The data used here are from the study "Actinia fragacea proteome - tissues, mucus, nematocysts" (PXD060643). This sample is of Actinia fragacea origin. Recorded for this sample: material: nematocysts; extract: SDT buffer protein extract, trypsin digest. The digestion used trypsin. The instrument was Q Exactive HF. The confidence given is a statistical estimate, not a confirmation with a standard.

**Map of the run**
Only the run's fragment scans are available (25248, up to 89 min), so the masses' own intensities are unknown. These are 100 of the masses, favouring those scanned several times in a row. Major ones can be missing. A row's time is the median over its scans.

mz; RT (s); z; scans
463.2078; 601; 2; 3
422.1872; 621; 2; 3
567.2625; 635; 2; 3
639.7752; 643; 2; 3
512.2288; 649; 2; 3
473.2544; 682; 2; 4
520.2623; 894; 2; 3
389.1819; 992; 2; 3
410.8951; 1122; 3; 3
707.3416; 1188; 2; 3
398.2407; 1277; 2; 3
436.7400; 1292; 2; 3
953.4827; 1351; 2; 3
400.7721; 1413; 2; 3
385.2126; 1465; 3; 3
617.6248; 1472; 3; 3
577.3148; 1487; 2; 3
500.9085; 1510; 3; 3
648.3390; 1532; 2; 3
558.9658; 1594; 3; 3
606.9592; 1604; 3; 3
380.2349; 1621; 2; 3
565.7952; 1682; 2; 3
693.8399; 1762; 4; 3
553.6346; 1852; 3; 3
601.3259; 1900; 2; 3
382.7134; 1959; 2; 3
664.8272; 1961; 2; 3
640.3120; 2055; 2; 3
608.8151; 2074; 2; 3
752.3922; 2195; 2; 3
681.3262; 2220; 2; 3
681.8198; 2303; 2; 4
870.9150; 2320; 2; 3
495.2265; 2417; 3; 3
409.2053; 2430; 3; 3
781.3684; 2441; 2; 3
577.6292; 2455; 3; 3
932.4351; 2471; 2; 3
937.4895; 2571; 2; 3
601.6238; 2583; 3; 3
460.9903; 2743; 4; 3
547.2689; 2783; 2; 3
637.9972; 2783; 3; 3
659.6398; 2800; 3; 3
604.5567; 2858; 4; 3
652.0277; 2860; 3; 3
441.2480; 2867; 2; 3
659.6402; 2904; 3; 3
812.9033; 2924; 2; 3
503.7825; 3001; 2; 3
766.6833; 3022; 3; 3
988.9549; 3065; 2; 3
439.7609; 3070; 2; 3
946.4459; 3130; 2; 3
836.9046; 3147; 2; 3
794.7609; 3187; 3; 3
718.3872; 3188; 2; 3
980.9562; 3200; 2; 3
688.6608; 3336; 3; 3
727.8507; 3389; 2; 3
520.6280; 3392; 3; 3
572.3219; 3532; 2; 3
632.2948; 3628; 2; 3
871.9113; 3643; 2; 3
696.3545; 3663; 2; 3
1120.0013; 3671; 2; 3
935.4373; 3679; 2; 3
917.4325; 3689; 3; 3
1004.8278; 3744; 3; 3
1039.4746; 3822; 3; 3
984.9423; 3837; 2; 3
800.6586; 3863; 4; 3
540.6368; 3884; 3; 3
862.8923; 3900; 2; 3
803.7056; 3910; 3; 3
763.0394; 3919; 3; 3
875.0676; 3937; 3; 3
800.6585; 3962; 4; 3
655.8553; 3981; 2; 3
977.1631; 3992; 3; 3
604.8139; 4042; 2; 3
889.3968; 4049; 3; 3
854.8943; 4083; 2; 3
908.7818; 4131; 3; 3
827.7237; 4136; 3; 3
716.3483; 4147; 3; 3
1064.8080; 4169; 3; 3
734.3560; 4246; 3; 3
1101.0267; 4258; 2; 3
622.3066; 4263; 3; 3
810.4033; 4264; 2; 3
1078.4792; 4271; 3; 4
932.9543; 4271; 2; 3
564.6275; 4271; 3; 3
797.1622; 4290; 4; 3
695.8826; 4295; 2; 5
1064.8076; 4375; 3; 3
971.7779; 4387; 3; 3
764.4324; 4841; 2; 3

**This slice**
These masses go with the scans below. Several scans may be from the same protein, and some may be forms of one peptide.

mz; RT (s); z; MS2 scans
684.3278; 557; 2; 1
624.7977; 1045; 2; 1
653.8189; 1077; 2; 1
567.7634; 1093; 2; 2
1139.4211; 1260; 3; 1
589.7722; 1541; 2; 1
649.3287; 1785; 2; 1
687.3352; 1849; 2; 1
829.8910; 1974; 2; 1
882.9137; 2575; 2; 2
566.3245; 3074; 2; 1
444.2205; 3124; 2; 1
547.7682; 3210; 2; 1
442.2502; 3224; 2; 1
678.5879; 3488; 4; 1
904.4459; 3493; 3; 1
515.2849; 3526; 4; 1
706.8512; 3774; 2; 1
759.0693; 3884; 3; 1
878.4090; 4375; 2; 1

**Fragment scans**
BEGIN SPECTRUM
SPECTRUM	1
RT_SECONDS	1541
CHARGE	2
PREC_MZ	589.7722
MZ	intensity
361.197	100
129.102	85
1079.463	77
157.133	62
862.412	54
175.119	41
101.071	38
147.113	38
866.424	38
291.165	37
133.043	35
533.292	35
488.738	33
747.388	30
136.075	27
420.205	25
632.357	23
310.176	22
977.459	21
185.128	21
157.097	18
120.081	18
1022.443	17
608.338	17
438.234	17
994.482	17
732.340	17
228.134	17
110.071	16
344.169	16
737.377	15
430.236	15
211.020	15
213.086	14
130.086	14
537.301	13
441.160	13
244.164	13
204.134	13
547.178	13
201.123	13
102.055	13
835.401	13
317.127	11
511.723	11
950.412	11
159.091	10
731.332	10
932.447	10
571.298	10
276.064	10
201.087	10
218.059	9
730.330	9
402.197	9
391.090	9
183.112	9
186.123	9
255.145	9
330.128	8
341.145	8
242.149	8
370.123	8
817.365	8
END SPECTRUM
Marked peaks: 102.055 = imm(E); 129.102 = a2; 130.086 = y1-NH3; 133.043 = imm(C(cam)); 147.113 = y1; 157.097 = b2; 186.123 = y2-H2O; 204.134 = y2; 291.165 = y3; 317.127 = b3; 330.128 = int DDV; 391.090 = int C[Carbamidomethyl]DD; 402.197 = y4-H2O; 420.205 = y4; 511.723 = y9(2+); 533.292 = y5; 547.178 = b5; 632.357 = y6; 747.388 = y7; 862.412 = y8; 1022.443 = y9; 1079.463 = y10
Assignment: VGC[Carbamidomethyl]DDVLESGK 99%
From: LOW QUALITY PROTEIN: A disintegrin and metalloproteinase with thrombospondin motifs 16-like (LOC116295498, A0A6P8I2Y0, Actinia tenebrosa)
Probable second peptide in the scan: ALQEEAVQYK [z=2] - 185.128 = b2; 310.176 = y2; 438.234 = y3; 537.301 = y4; 608.338 = y5; 737.377 = y6; 866.424 = y7; 994.482 = y8

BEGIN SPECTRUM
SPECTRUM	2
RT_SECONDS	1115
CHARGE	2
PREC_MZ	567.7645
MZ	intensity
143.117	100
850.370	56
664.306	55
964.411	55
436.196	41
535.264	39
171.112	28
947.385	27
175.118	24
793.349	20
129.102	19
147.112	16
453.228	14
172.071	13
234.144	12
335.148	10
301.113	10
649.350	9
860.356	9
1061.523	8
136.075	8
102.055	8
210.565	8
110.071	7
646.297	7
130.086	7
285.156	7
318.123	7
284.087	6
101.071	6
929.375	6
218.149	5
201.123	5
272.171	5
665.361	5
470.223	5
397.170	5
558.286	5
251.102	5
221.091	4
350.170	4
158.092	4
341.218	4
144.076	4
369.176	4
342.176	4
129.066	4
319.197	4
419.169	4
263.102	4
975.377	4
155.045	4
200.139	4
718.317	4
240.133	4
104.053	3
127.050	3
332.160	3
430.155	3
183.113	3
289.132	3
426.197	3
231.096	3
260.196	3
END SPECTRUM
Marked peaks: 102.055 = imm(E); 143.117 = a2; 144.076 = int NG-CO; 158.092 = y1-NH3; 171.112 = b2; 172.071 = int NG; 175.118 = y1; 183.113 = int VT-H2O; 201.123 = int VT; 285.156 = b3; 301.113 = int NGE; 318.123 = y2-NH3; 335.148 = y2; 342.176 = b4; 419.169 = y3-NH3; 430.155 = int NGEE; 436.196 = y3; 535.264 = y4; 646.297 = y5-H2O; 664.306 = y5; 793.349 = y6; 850.370 = y7; 947.385 = y8-NH3; 964.411 = y8
Assignment: GINGEEVTC[Carbamidomethyl]R 99%
From: LOW QUALITY PROTEIN: atlastin-2-like (LOC116294503, A0A6P8HQY9, Actinia tenebrosa)

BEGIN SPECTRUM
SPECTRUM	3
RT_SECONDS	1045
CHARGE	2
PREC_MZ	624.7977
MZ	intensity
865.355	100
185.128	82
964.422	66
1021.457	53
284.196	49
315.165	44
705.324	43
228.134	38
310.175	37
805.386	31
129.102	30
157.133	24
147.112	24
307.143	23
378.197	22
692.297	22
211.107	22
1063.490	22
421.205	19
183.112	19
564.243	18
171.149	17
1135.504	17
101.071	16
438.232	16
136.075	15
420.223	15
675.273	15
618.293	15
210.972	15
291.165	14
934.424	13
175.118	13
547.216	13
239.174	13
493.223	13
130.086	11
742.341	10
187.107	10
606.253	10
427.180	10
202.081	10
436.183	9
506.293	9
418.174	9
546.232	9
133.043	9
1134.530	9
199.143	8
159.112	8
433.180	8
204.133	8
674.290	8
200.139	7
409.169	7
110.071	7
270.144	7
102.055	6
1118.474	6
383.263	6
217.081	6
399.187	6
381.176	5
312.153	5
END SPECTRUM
Marked peaks: 101.071 = imm(Q); 102.055 = imm(E); 129.102 = y1-H2O; 130.086 = y1-NH3; 133.043 = imm(C(cam)); 147.112 = y1; 200.139 = a2; 211.107 = b2-NH3; 228.134 = b2; 307.143 = y2; 315.165 = b3; 418.174 = y3-H2O; 427.180 = b4-NH3; 436.183 = y3; 546.232 = y4-H2O; 547.216 = y4-NH3; 564.243 = y4; 674.290 = y5-H2O; 675.273 = y5-NH3; 692.297 = y5; 805.386 = y6; 934.424 = y7; 1021.457 = y8; 1118.474 = y9-NH3; 1135.504 = y9
Assignment: LNSELQQEC[Carbamidomethyl]K 99%
From: RalBP1-associated Eps domain-containing protein 1-like isoform X1 (LOC116304253, A0A6P8ISF7, Actinia tenebrosa)
Probable second peptide in the scan: IAVVC[Carbamidomethyl]SSNQNR [z=2] - 175.118 = y1; 185.128 = b2; 284.196 = b3; 383.263 = b4; 618.293 = y5; 705.324 = y6; 865.355 = y7; 964.422 = y8; 1063.490 = y9; 1134.530 = y10

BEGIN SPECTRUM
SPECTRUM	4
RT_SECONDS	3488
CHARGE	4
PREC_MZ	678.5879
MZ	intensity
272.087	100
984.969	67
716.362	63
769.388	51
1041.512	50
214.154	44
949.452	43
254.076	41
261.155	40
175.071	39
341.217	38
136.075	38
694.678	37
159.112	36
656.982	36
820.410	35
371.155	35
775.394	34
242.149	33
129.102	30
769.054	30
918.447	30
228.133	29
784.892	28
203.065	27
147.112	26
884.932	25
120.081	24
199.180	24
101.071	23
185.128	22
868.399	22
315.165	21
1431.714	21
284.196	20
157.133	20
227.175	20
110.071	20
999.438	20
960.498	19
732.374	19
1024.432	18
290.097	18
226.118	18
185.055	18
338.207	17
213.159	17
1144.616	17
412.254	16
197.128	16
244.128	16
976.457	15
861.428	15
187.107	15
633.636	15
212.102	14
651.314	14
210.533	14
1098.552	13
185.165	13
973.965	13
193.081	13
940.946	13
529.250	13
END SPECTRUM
Marked peaks: 101.071 = imm(Q); 110.071 = imm(H); 120.081 = imm(F); 129.102 = y1-H2O; 147.112 = y1; 157.133 = int LA-CO; 159.112 = int SV-CO; 175.071 = a2; 185.055 = b2-H2O; 185.128 = int LA; 187.107 = int SV; 199.180 = int IL-CO; 203.065 = b2; 214.154 = int QI-CO; 227.175 = int IL; 228.133 = int VQ; 242.149 = int QI; 244.128 = y2-NH3; 261.155 = y2; 272.087 = b3-H2O; 290.097 = b3; 315.165 = int SVQ; 341.217 = int VQI; 371.155 = b4-H2O; 656.982 = y17(3+); 694.678 = y18(3+); 716.362 = y12(2+); 732.374 = y19(3+); 784.892 = y13(2+); 820.410 = y14(2+); 884.932 = y15(2+); 940.946 = y16-NH3(2+); 949.452 = y16(2+); 976.457 = y17-NH3(2+); 984.969 = y17(2+); 1041.512 = y18(2+); 1431.714 = y12
Assignment: DSSVQILAEEAHPLDRFDEQAVNK 99%
From: ATP synthase F(1) complex subunit delta, mitochondrial (LOC116294842, A0A6P8HT25, Actinia tenebrosa)

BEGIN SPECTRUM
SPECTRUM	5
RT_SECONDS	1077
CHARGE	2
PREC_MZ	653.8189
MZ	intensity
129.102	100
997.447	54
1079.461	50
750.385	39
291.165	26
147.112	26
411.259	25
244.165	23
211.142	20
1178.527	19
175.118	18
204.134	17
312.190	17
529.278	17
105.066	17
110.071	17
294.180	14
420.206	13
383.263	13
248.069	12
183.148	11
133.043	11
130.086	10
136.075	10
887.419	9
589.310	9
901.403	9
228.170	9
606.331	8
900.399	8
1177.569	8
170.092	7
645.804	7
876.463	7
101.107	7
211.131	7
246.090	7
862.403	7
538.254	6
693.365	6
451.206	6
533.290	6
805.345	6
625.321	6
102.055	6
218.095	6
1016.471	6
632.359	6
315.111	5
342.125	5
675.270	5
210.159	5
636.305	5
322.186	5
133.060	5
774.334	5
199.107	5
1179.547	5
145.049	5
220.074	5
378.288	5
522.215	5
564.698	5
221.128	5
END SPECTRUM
Compared with scan 1, this peptide measures about 128.09 Da heavier. Shared peaks include that scan's y1, y2, y3, y4, y5, y6, y8 and y10. Shifted by that mass: that scan's b5 to 675.270 (b6 here).
Marked peaks: 101.107 = a1; 102.055 = imm(E); 129.102 = y1-H2O; 130.086 = y1-NH3; 133.043 = imm(C(cam)); 147.112 = y1; 204.134 = y2; 210.159 = b2-H2O; 211.142 = b2-NH3; 228.170 = b2; 291.165 = y3; 420.206 = y4; 533.290 = y5; 632.359 = y6; 675.270 = b6; 774.334 = b7; 862.403 = y8; 887.419 = b8; 1016.471 = b9; 1079.461 = y10; 1178.527 = y11
Assignment: KVGC[Carbamidomethyl]DDVLESGK 99%
From: LOW QUALITY PROTEIN: A disintegrin and metalloproteinase with thrombospondin motifs 16-like (LOC116295498, A0A6P8I2Y0, Actinia tenebrosa)

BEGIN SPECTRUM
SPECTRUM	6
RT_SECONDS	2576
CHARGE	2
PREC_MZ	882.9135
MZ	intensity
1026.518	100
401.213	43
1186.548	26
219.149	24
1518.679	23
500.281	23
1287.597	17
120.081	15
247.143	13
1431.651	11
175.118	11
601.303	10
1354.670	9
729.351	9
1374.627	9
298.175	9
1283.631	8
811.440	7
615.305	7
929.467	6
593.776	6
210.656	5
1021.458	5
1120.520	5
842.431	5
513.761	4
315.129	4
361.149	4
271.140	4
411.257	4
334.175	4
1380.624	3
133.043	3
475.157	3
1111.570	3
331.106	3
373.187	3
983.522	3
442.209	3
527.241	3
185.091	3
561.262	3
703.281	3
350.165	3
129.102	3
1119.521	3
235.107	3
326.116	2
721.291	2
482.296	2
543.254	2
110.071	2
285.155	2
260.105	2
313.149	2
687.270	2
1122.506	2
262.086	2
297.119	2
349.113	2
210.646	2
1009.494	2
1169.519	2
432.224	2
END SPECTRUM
Marked peaks: 120.081 = imm(F); 133.043 = imm(C(cam)); 175.118 = y1; 219.149 = a2; 235.107 = int FS; 247.143 = b2; 262.086 = int TC[Carbamidomethyl]; 334.175 = b3; 373.187 = b4-H2O; 401.213 = y3; 500.281 = y4; 513.761 = y9(2+); 527.241 = int PSLND; 561.262 = b6-H2O; 593.776 = y10(2+); 615.305 = y5; 721.291 = b7-H2O; 729.351 = y6; 842.431 = y7; 929.467 = y8; 1009.494 = y9-NH3; 1026.518 = y9; 1169.519 = y10-NH3; 1186.548 = y10; 1287.597 = y11; 1374.627 = y12; 1431.651 = y13; 1518.679 = y14
Assignment: VFSGSTC[Carbamidomethyl]PSLNDVPER 99%
From: LOW QUALITY PROTEIN: A disintegrin and metalloproteinase with thrombospondin motifs 16-like (LOC116295498, A0A6P8I2Y0, Actinia tenebrosa)
Probable second peptide in the scan: SPLLAGDQTAPIPNSQR [z=2] - 185.091 = b2; 298.175 = b3; 411.257 = b4; 482.296 = b5; 601.303 = y5; 811.440 = y7; 983.522 = y9; 1283.631 = y12; 1354.670 = y13

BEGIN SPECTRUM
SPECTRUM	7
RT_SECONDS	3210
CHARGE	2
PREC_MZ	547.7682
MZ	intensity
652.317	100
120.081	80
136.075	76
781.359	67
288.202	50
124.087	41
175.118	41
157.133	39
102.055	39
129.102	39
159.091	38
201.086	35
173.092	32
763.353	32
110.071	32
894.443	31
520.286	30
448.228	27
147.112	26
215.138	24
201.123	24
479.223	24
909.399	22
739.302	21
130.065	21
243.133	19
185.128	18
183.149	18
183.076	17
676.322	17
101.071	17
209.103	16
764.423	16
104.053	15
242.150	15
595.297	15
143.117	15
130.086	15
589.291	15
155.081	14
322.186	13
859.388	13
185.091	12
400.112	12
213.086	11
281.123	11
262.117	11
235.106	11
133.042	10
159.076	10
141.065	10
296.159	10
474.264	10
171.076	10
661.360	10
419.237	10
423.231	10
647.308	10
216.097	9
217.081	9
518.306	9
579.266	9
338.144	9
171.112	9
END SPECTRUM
Marked peaks: 102.055 = a1; 120.081 = imm(F); 159.091 = imm(W); 173.092 = a2; 175.118 = y1; 183.076 = b2-H2O; 201.086 = b2; 296.159 = b3-H2O; 448.228 = y3; 595.297 = y4; 652.317 = y5; 763.353 = y6-H2O; 781.359 = y6; 894.443 = y7
Assignment: EALEGFSWR 99%
From: LOW QUALITY PROTEIN: atlastin-2-like (LOC116294503, A0A6P8HQY9, Actinia tenebrosa)

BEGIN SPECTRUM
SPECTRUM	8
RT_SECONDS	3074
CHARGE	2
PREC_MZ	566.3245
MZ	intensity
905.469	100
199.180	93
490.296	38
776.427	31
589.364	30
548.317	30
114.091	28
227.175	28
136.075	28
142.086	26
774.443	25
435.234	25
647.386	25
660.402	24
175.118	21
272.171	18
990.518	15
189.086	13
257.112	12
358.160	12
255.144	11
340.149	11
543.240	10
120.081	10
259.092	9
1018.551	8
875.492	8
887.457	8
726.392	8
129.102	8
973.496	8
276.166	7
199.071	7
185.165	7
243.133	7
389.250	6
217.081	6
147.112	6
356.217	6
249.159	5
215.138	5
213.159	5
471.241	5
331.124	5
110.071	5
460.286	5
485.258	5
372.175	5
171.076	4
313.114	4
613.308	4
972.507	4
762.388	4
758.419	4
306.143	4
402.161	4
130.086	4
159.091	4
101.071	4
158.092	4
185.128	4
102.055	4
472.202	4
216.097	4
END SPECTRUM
Marked peaks: none
Assignment: no peptide assigned

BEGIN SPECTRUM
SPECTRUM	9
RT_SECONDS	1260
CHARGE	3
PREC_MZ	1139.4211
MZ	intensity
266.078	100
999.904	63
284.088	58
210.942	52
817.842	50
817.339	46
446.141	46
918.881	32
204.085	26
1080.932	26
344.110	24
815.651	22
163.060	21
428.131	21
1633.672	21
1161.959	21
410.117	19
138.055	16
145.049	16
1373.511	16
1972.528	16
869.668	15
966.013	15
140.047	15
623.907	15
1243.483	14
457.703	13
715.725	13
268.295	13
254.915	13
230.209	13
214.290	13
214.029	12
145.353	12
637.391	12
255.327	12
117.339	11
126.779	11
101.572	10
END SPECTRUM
Marked peaks: none
Assignment: unassigned

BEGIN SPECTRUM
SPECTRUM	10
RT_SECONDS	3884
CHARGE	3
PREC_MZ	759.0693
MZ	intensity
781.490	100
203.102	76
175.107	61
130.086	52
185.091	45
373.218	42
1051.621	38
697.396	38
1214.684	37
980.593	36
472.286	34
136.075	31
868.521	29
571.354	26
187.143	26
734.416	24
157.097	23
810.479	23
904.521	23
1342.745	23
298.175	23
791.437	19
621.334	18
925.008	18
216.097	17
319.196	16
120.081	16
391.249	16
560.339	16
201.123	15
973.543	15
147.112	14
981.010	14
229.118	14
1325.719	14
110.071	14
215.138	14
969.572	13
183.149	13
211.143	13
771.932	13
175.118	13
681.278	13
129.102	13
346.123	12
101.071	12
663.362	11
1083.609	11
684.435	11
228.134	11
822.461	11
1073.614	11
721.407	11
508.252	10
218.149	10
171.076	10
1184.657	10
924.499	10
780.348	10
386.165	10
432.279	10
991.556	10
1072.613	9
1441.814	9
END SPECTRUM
Marked peaks: 101.071 = imm(Q); 110.071 = imm(H); 129.102 = y1-H2O; 130.086 = y1-NH3; 136.075 = imm(Y); 147.112 = y1; 175.107 = a2; 185.091 = b2-H2O; 187.143 = int TL-CO; 201.123 = y2-NH3; 203.102 = b2; 215.138 = int TL; 218.149 = y2; 228.134 = int VQ; 229.118 = int LD; 298.175 = b3-H2O; 319.196 = y3; 432.279 = y4; 560.339 = y5; 663.362 = y12-NH3(2+); 697.396 = y6; 721.407 = y13(2+); 771.932 = y14(2+); 810.479 = y7; 822.461 = y15(2+); 980.593 = y9; 1051.621 = y10; 1214.684 = y11; 1325.719 = y12-NH3; 1342.745 = y12; 1441.814 = y13
Assignment: TTLDNSTTVQYAGLIHQLTAK 99%
From: Dynein light chain roadblock (LOC116296897, A0A6P8I744, Actinia tenebrosa)

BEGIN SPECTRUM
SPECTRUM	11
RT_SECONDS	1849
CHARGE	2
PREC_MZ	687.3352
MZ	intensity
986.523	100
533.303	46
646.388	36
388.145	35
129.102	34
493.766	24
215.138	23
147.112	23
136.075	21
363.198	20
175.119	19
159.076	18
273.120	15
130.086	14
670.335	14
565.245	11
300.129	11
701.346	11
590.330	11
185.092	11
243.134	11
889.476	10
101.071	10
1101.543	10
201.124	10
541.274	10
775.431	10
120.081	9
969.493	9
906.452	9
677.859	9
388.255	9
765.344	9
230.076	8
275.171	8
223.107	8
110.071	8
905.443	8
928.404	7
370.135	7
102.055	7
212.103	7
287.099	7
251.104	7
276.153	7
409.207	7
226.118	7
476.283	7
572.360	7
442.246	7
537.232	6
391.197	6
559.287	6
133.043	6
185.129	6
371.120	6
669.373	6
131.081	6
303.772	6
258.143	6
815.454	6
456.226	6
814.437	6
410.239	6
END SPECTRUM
Marked peaks: 102.055 = imm(E); 131.081 = a2; 159.076 = b2; 175.119 = y1; 201.124 = int LS; 212.103 = int PN; 215.138 = int EL-CO; 230.076 = int ND; 243.134 = int EL; 258.143 = int GLS; 273.120 = b3; 287.099 = int GND; 363.198 = y3; 370.135 = b4-H2O; 371.120 = b4-NH3; 388.145 = b4; 476.283 = y4; 493.766 = y9(2+); 533.303 = y5; 646.388 = y6; 775.431 = y7; 889.476 = y8; 969.493 = y9-NH3; 986.523 = y9; 1101.543 = y10
Assignment: TGNDPNELGLSTR 99%
From: Uncharacterized protein LOC116307413 (LOC116307413, A0A6P8J6K9, Actinia tenebrosa)

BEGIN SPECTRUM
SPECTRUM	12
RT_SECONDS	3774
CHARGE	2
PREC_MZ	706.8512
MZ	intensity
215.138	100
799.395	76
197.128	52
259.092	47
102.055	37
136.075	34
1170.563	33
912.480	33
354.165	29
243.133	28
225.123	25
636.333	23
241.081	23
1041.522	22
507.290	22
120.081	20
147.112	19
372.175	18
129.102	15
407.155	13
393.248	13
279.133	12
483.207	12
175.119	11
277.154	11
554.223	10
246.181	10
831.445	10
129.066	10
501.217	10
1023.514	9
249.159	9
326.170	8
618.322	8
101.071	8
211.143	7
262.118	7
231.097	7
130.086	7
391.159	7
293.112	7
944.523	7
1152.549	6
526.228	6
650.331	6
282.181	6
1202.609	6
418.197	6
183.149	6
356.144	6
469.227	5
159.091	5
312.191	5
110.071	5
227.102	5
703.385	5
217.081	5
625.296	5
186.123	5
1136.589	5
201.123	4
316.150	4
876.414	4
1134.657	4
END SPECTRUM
Marked peaks: 102.055 = a1; 120.081 = imm(F); 129.102 = y1-H2O; 130.086 = y1-NH3; 136.075 = imm(Y); 147.112 = y1; 215.138 = a2; 225.123 = b2-H2O; 231.097 = int EE-CO; 241.081 = int EE-H2O; 243.133 = b2; 246.181 = y2; 249.159 = int IY-CO; 259.092 = int EE; 262.118 = int NF; 277.154 = int IY; 293.112 = int YE; 354.165 = b3-H2O; 372.175 = b3; 391.159 = int ENF; 393.248 = y3; 407.155 = int YEN; 483.207 = b4-H2O; 501.217 = b4; 507.290 = y4; 554.223 = int YENF; 618.322 = y5-H2O; 636.333 = y5; 799.395 = y6; 912.480 = y7; 1023.514 = y8-H2O; 1041.522 = y8; 1152.549 = y9-H2O; 1170.563 = y9
Assignment: EIEEIYENFVK 99%
From: LOW QUALITY PROTEIN: atlastin-2-like (LOC116294503, A0A6P8HQY9, Actinia tenebrosa)

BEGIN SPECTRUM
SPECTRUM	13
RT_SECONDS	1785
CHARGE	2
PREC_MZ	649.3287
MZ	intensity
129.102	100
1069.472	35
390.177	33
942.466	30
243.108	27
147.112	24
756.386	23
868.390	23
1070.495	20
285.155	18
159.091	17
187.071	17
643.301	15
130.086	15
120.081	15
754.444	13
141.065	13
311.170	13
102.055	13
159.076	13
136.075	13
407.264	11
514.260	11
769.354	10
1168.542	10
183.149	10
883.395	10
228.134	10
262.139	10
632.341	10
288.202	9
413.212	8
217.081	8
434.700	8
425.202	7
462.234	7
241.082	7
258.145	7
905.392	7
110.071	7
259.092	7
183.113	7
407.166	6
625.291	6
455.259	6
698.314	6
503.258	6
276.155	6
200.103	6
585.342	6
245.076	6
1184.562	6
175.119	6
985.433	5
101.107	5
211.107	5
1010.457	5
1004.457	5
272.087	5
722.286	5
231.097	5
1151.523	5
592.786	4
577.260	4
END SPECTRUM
Marked peaks: 101.107 = a1; 129.102 = y1-H2O; 130.086 = y1-NH3; 136.075 = imm(Y); 147.112 = y1; 159.091 = imm(W); 262.139 = y2; 425.202 = y3; 698.314 = y5; 769.354 = y6; 883.395 = y7; 1069.472 = y8; 1151.523 = y9-NH3; 1168.542 = y9
Assignment: KVWNAC[Carbamidomethyl]LYDK via the M+1 peak 99%
From: FAD-linked oxidoreductase DDB_G0289697-like (LOC116302398, A0A6P8IKQ8, Actinia tenebrosa)

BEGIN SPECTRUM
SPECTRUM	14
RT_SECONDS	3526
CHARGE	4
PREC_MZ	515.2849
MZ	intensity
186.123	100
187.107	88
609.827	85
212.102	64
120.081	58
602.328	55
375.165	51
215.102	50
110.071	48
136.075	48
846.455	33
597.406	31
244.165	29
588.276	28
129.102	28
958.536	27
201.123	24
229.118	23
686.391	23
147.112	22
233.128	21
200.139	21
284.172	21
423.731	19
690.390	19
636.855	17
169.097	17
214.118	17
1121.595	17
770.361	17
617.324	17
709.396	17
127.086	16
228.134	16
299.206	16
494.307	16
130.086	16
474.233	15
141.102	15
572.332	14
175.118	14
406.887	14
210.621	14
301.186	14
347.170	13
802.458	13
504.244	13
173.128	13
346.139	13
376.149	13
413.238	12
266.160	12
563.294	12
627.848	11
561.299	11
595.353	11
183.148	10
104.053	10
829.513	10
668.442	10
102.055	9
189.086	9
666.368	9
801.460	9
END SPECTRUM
Marked peaks: 102.055 = imm(E); 110.071 = imm(H); 129.102 = y1-H2O; 130.086 = y1-NH3; 136.075 = imm(Y); 147.112 = y1; 186.123 = a2; 214.118 = b2; 266.160 = y2-H2O; 284.172 = y2; 375.165 = int PNY; 413.238 = int VELA; 423.731 = y7(2+); 474.233 = int VPNY; 494.307 = y4; 572.332 = y10(2+); 588.276 = b5; 595.353 = y5; 627.848 = y11-H2O(2+); 636.855 = y11(2+); 686.391 = y12(2+); 709.396 = y6; 846.455 = y7
Assignment: NVPNYVVELAIHNTPIHK 99%
From: D-cysteine desulfhydrase 1, mitochondrial (LOC116286402, A0A6P8H7S4, Actinia tenebrosa)

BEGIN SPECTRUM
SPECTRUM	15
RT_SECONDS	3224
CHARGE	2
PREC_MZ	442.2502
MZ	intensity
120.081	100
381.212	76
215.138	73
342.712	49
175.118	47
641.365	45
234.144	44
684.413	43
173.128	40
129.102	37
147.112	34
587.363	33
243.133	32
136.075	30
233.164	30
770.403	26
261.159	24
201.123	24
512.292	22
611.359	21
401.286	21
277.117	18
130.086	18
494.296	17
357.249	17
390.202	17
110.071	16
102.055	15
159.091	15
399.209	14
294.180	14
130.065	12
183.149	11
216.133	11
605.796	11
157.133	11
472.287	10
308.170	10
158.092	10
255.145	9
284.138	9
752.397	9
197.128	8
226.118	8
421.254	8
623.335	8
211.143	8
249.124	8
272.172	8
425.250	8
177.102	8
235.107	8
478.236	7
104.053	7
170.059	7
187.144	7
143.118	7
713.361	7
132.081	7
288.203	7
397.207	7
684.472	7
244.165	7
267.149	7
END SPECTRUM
Marked peaks: 102.055 = imm(E); 120.081 = imm(F); 129.102 = y1-H2O; 130.086 = y1-NH3; 147.112 = y1; 215.138 = a2; 216.133 = y2-H2O; 234.144 = y2; 243.133 = b2; 381.212 = y3; 390.202 = b3; 494.296 = y4; 641.365 = y5; 752.397 = y6-H2O; 770.403 = y6
Assignment: IEFIFSK 99%
From: Uncharacterized protein LOC116307413 (LOC116307413, A0A6P8J6K9, Actinia tenebrosa)

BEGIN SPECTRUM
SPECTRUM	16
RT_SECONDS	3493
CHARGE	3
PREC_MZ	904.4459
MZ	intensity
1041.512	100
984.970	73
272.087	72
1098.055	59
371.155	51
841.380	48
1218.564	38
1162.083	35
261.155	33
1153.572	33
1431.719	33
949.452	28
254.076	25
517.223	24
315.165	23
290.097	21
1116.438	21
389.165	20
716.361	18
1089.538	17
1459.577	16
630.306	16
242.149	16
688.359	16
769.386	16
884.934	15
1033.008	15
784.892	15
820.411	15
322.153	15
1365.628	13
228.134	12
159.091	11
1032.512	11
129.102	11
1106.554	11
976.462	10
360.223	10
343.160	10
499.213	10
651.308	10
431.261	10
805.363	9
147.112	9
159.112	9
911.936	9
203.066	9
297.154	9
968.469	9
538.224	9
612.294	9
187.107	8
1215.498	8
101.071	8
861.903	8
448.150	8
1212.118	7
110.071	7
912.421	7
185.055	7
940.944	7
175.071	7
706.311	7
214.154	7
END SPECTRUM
Same neutral mass as scan 4, in a different charge state and at about the same time. The peaks in common include that scan's y12, y12(2+), y13(2+), y14(2+), y15(2+), y16(2+), y17(2+) and y18(2+).
Marked peaks: 101.071 = imm(Q); 110.071 = imm(H); 129.102 = y1-H2O; 147.112 = y1; 159.112 = int SV-CO; 175.071 = a2; 185.055 = b2-H2O; 187.107 = int SV; 203.066 = b2; 214.154 = int QI-CO; 228.134 = int VQ; 242.149 = int QI; 261.155 = y2; 272.087 = b3-H2O; 290.097 = b3; 297.154 = int SVQ-H2O; 315.165 = int SVQ; 360.223 = y3; 371.155 = b4-H2O; 389.165 = b4; 431.261 = y4; 499.213 = b5-H2O; 517.223 = b5; 612.294 = b6-H2O; 630.306 = b6; 688.359 = y6; 716.361 = y12(2+); 784.892 = y13(2+); 820.411 = y14(2+); 884.934 = y15(2+); 940.944 = y16-NH3(2+); 949.452 = y16(2+); 976.462 = y17-NH3(2+); 984.970 = y17(2+); 1032.512 = y18-H2O(2+); 1033.008 = y18-NH3(2+); 1041.512 = y18(2+); 1089.538 = y9-NH3; 1098.055 = y19(2+); 1106.554 = y9; 1153.572 = y20-NH3(2+); 1162.083 = y20(2+); 1431.719 = y12
Assignment: DSSVQILAEEAHPLDRFDEQAVNK 99%
From: ATP synthase F(1) complex subunit delta, mitochondrial (LOC116294842, A0A6P8HT25, Actinia tenebrosa)

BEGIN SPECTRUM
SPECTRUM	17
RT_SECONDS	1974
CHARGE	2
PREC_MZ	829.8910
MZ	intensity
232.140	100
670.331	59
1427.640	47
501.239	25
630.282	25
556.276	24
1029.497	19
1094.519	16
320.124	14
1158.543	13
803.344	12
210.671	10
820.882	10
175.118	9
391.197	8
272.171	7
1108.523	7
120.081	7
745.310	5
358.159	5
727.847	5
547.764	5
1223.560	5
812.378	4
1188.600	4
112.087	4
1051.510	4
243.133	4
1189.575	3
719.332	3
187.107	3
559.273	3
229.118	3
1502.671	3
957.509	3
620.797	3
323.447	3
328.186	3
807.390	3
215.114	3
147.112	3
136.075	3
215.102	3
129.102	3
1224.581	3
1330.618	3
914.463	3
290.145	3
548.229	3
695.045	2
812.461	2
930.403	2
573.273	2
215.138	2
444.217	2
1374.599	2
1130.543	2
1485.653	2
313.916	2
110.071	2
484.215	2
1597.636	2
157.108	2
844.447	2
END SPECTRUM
Marked peaks: 112.087 = imm(R-NH3); 120.081 = imm(F); 157.108 = y1-H2O; 175.118 = y1; 187.107 = int DV-CO; 215.102 = int DV; 215.114 = y2-NH3; 229.118 = int VE; 232.140 = y2; 320.124 = b3; 444.217 = y4; 484.215 = y5-NH3; 501.239 = y5; 547.764 = y10-NH3(2+); 548.229 = b5; 556.276 = y10(2+); 620.797 = y11(2+); 630.282 = y6; 670.331 = y12(2+); 719.332 = y13-NH3(2+); 727.847 = y13(2+); 745.310 = y7; 820.882 = p-H2O(2+); 914.463 = b8; 1029.497 = b9; 1094.519 = y10-NH3; 1130.543 = a10; 1158.543 = b10; 1223.560 = y11-NH3; 1427.640 = b13
Assignment: FGDVEPIRDEGPDGR 99%
From: Uncharacterized protein LOC116305851 isoform X1 (LOC116305851, A0A6P8IWC8, Actinia tenebrosa)

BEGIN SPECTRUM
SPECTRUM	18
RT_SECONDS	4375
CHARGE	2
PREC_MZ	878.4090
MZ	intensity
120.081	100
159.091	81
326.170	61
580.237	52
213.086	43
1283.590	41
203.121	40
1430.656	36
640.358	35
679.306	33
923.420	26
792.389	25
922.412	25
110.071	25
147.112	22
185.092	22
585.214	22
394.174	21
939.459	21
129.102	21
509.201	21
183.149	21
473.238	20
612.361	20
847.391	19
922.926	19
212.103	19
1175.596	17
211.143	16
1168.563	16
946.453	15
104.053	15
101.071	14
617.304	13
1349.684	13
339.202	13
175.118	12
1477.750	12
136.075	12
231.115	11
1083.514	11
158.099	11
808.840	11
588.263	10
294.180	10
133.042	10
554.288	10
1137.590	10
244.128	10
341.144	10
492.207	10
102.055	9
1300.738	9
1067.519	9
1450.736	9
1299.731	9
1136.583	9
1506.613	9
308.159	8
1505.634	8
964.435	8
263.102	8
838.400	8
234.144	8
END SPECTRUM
Marked peaks: 101.071 = imm(Q); 120.081 = imm(F); 129.102 = y1-H2O; 133.042 = imm(C(cam)); 147.112 = y1; 183.149 = int PL-CO; 185.092 = a2; 211.143 = int PL; 213.086 = b2; 234.144 = y2; 263.102 = int FD; 308.159 = b3-H2O; 326.170 = b3; 394.174 = y3; 473.238 = b4; 492.207 = int FDTQ; 509.201 = y4; 580.237 = y5; 588.263 = b5; 679.306 = y6; 792.389 = y7; 939.459 = y8; 964.435 = b8; 1067.519 = y9; 1168.563 = y10; 1283.590 = y11; 1430.656 = y12
Assignment: DPLFDTQFIVADC[Carbamidomethyl]SK 90%
From: mRNA (guanine-N(7))-methyltransferase (LOC116289651, A0A6P8HIP5, Actinia tenebrosa)

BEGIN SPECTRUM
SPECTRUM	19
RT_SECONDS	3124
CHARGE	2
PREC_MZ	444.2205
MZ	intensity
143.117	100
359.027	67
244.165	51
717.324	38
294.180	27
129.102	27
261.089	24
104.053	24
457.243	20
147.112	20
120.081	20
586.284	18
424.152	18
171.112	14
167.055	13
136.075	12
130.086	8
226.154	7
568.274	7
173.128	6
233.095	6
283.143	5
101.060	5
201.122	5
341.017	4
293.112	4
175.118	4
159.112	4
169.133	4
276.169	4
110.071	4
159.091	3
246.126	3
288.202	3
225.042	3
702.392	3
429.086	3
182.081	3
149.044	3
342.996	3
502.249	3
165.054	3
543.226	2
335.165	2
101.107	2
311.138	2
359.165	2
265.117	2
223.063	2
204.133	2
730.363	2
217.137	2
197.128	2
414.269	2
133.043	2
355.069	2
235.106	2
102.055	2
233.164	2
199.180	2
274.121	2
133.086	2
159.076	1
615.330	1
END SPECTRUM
Marked peaks: 101.107 = imm(K); 102.055 = imm(E); 104.053 = imm(M); 120.081 = imm(F); 129.102 = y1-H2O; 130.086 = y1-NH3; 136.075 = imm(Y); 143.117 = a2; 147.112 = y1; 171.112 = b2; 233.095 = int ME-CO; 261.089 = int ME; 265.117 = int EY-CO; 276.169 = y2-H2O; 283.143 = int YF-CO; 293.112 = int EY; 294.180 = y2; 311.138 = int YF; 359.165 = y5(2+); 424.152 = int MEY; 457.243 = y3; 568.274 = y4-H2O; 586.284 = y4; 717.324 = y5
Assignment: GLMEYFK 99%
From: LOW QUALITY PROTEIN: atlastin-2-like (LOC116294503, A0A6P8HQY9, Actinia tenebrosa)

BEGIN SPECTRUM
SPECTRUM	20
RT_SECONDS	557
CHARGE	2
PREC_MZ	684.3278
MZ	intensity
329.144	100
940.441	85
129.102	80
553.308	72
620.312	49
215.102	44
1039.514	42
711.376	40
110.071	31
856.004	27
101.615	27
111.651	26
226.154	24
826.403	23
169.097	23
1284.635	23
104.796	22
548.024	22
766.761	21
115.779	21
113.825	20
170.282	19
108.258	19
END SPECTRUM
Marked peaks: 110.071 = imm(H); 129.102 = y1-H2O; 169.097 = int AP; 215.102 = b2; 329.144 = b3; 553.308 = y5; 711.376 = y7; 826.403 = y8; 940.441 = y9; 1039.514 = y10
Assignment: VDNVNDSAPAHTK 90%
From: mRNA (guanine-N(7))-methyltransferase (LOC116289651, A0A6P8HIP5, Actinia tenebrosa)

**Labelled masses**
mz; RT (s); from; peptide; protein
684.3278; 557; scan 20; VDNVNDSAPAHTK; mRNA (guanine-N(7))-methyltransferase (A0A6P8HIP5)
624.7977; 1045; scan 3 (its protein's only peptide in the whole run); LNSELQQEC[Carbamidomethyl]K; RalBP1-associated Eps domain-containing protein 1-like isoform X1 (A0A6P8ISF7) (rests on one peptide)
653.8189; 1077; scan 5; KVGC[Carbamidomethyl]DDVLESGK; LOW QUALITY PROTEIN: A disintegrin and metalloproteinase with thrombospondin motifs 16-like (A0A6P8I2Y0)
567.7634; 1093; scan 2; GINGEEVTC[Carbamidomethyl]R; LOW QUALITY PROTEIN: atlastin-2-like (A0A6P8HQY9)
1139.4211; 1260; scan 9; unassigned; -
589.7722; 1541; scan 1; VGC[Carbamidomethyl]DDVLESGK; LOW QUALITY PROTEIN: A disintegrin and metalloproteinase with thrombospondin motifs 16-like (A0A6P8I2Y0)
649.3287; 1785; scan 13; KVWNAC[Carbamidomethyl]LYDK via the M+1 peak; FAD-linked oxidoreductase DDB_G0289697-like (A0A6P8IKQ8)
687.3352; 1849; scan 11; TGNDPNELGLSTR; Uncharacterized protein LOC116307413 (A0A6P8J6K9)
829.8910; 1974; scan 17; FGDVEPIRDEGPDGR; Uncharacterized protein LOC116305851 isoform X1 (A0A6P8IWC8)
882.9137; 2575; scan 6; VFSGSTC[Carbamidomethyl]PSLNDVPER; LOW QUALITY PROTEIN: A disintegrin and metalloproteinase with thrombospondin motifs 16-like (A0A6P8I2Y0)
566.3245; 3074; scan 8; unassigned; -
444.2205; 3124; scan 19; GLMEYFK; LOW QUALITY PROTEIN: atlastin-2-like (A0A6P8HQY9)
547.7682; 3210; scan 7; EALEGFSWR; LOW QUALITY PROTEIN: atlastin-2-like (A0A6P8HQY9)
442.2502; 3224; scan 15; IEFIFSK; Uncharacterized protein LOC116307413 (A0A6P8J6K9)
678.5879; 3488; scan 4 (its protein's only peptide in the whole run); DSSVQILAEEAHPLDRFDEQAVNK; ATP synthase F(1) complex subunit delta, mitochondrial (A0A6P8HT25) (rests on one peptide)
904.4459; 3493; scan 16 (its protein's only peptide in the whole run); DSSVQILAEEAHPLDRFDEQAVNK; ATP synthase F(1) complex subunit delta, mitochondrial (A0A6P8HT25) (rests on one peptide)
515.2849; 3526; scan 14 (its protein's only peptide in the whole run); NVPNYVVELAIHNTPIHK; D-cysteine desulfhydrase 1, mitochondrial (A0A6P8H7S4) (rests on one peptide)
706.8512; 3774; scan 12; EIEEIYENFVK; LOW QUALITY PROTEIN: atlastin-2-like (A0A6P8HQY9)
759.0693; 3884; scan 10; TTLDNSTTVQYAGLIHQLTAK; Dynein light chain roadblock (A0A6P8I744)
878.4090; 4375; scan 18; DPLFDTQFIVADC[Carbamidomethyl]SK; mRNA (guanine-N(7))-methyltransferase (A0A6P8HIP5)

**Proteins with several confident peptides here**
- Scans 1, 5 and 6: 3 peptides of LOW QUALITY PROTEIN: A disintegrin and metalloproteinase with thrombospondin motifs 16-like (LOC116295498, A0A6P8I2Y0, Actinia tenebrosa). These scans cover residues 416-431 and 641-652 of its 1080 residues.
- Scans 2, 7, 12 and 19: 4 peptides of LOW QUALITY PROTEIN: atlastin-2-like (LOC116294503, A0A6P8HQY9, Actinia tenebrosa). These scans cover residues 101-109, 314-330 and 424-434 of its 548 residues.
- Scans 11 and 15: 2 peptides of Uncharacterized protein LOC116307413 (LOC116307413, A0A6P8J6K9, Actinia tenebrosa). These scans cover residues 83-95 and 914-920 of its 1621 residues.
- Scans 18 and 20: 2 peptides of mRNA (guanine-N(7))-methyltransferase (LOC116289651, A0A6P8HIP5, Actinia tenebrosa). These scans cover residues 183-197 and 424-436 of its 548 residues.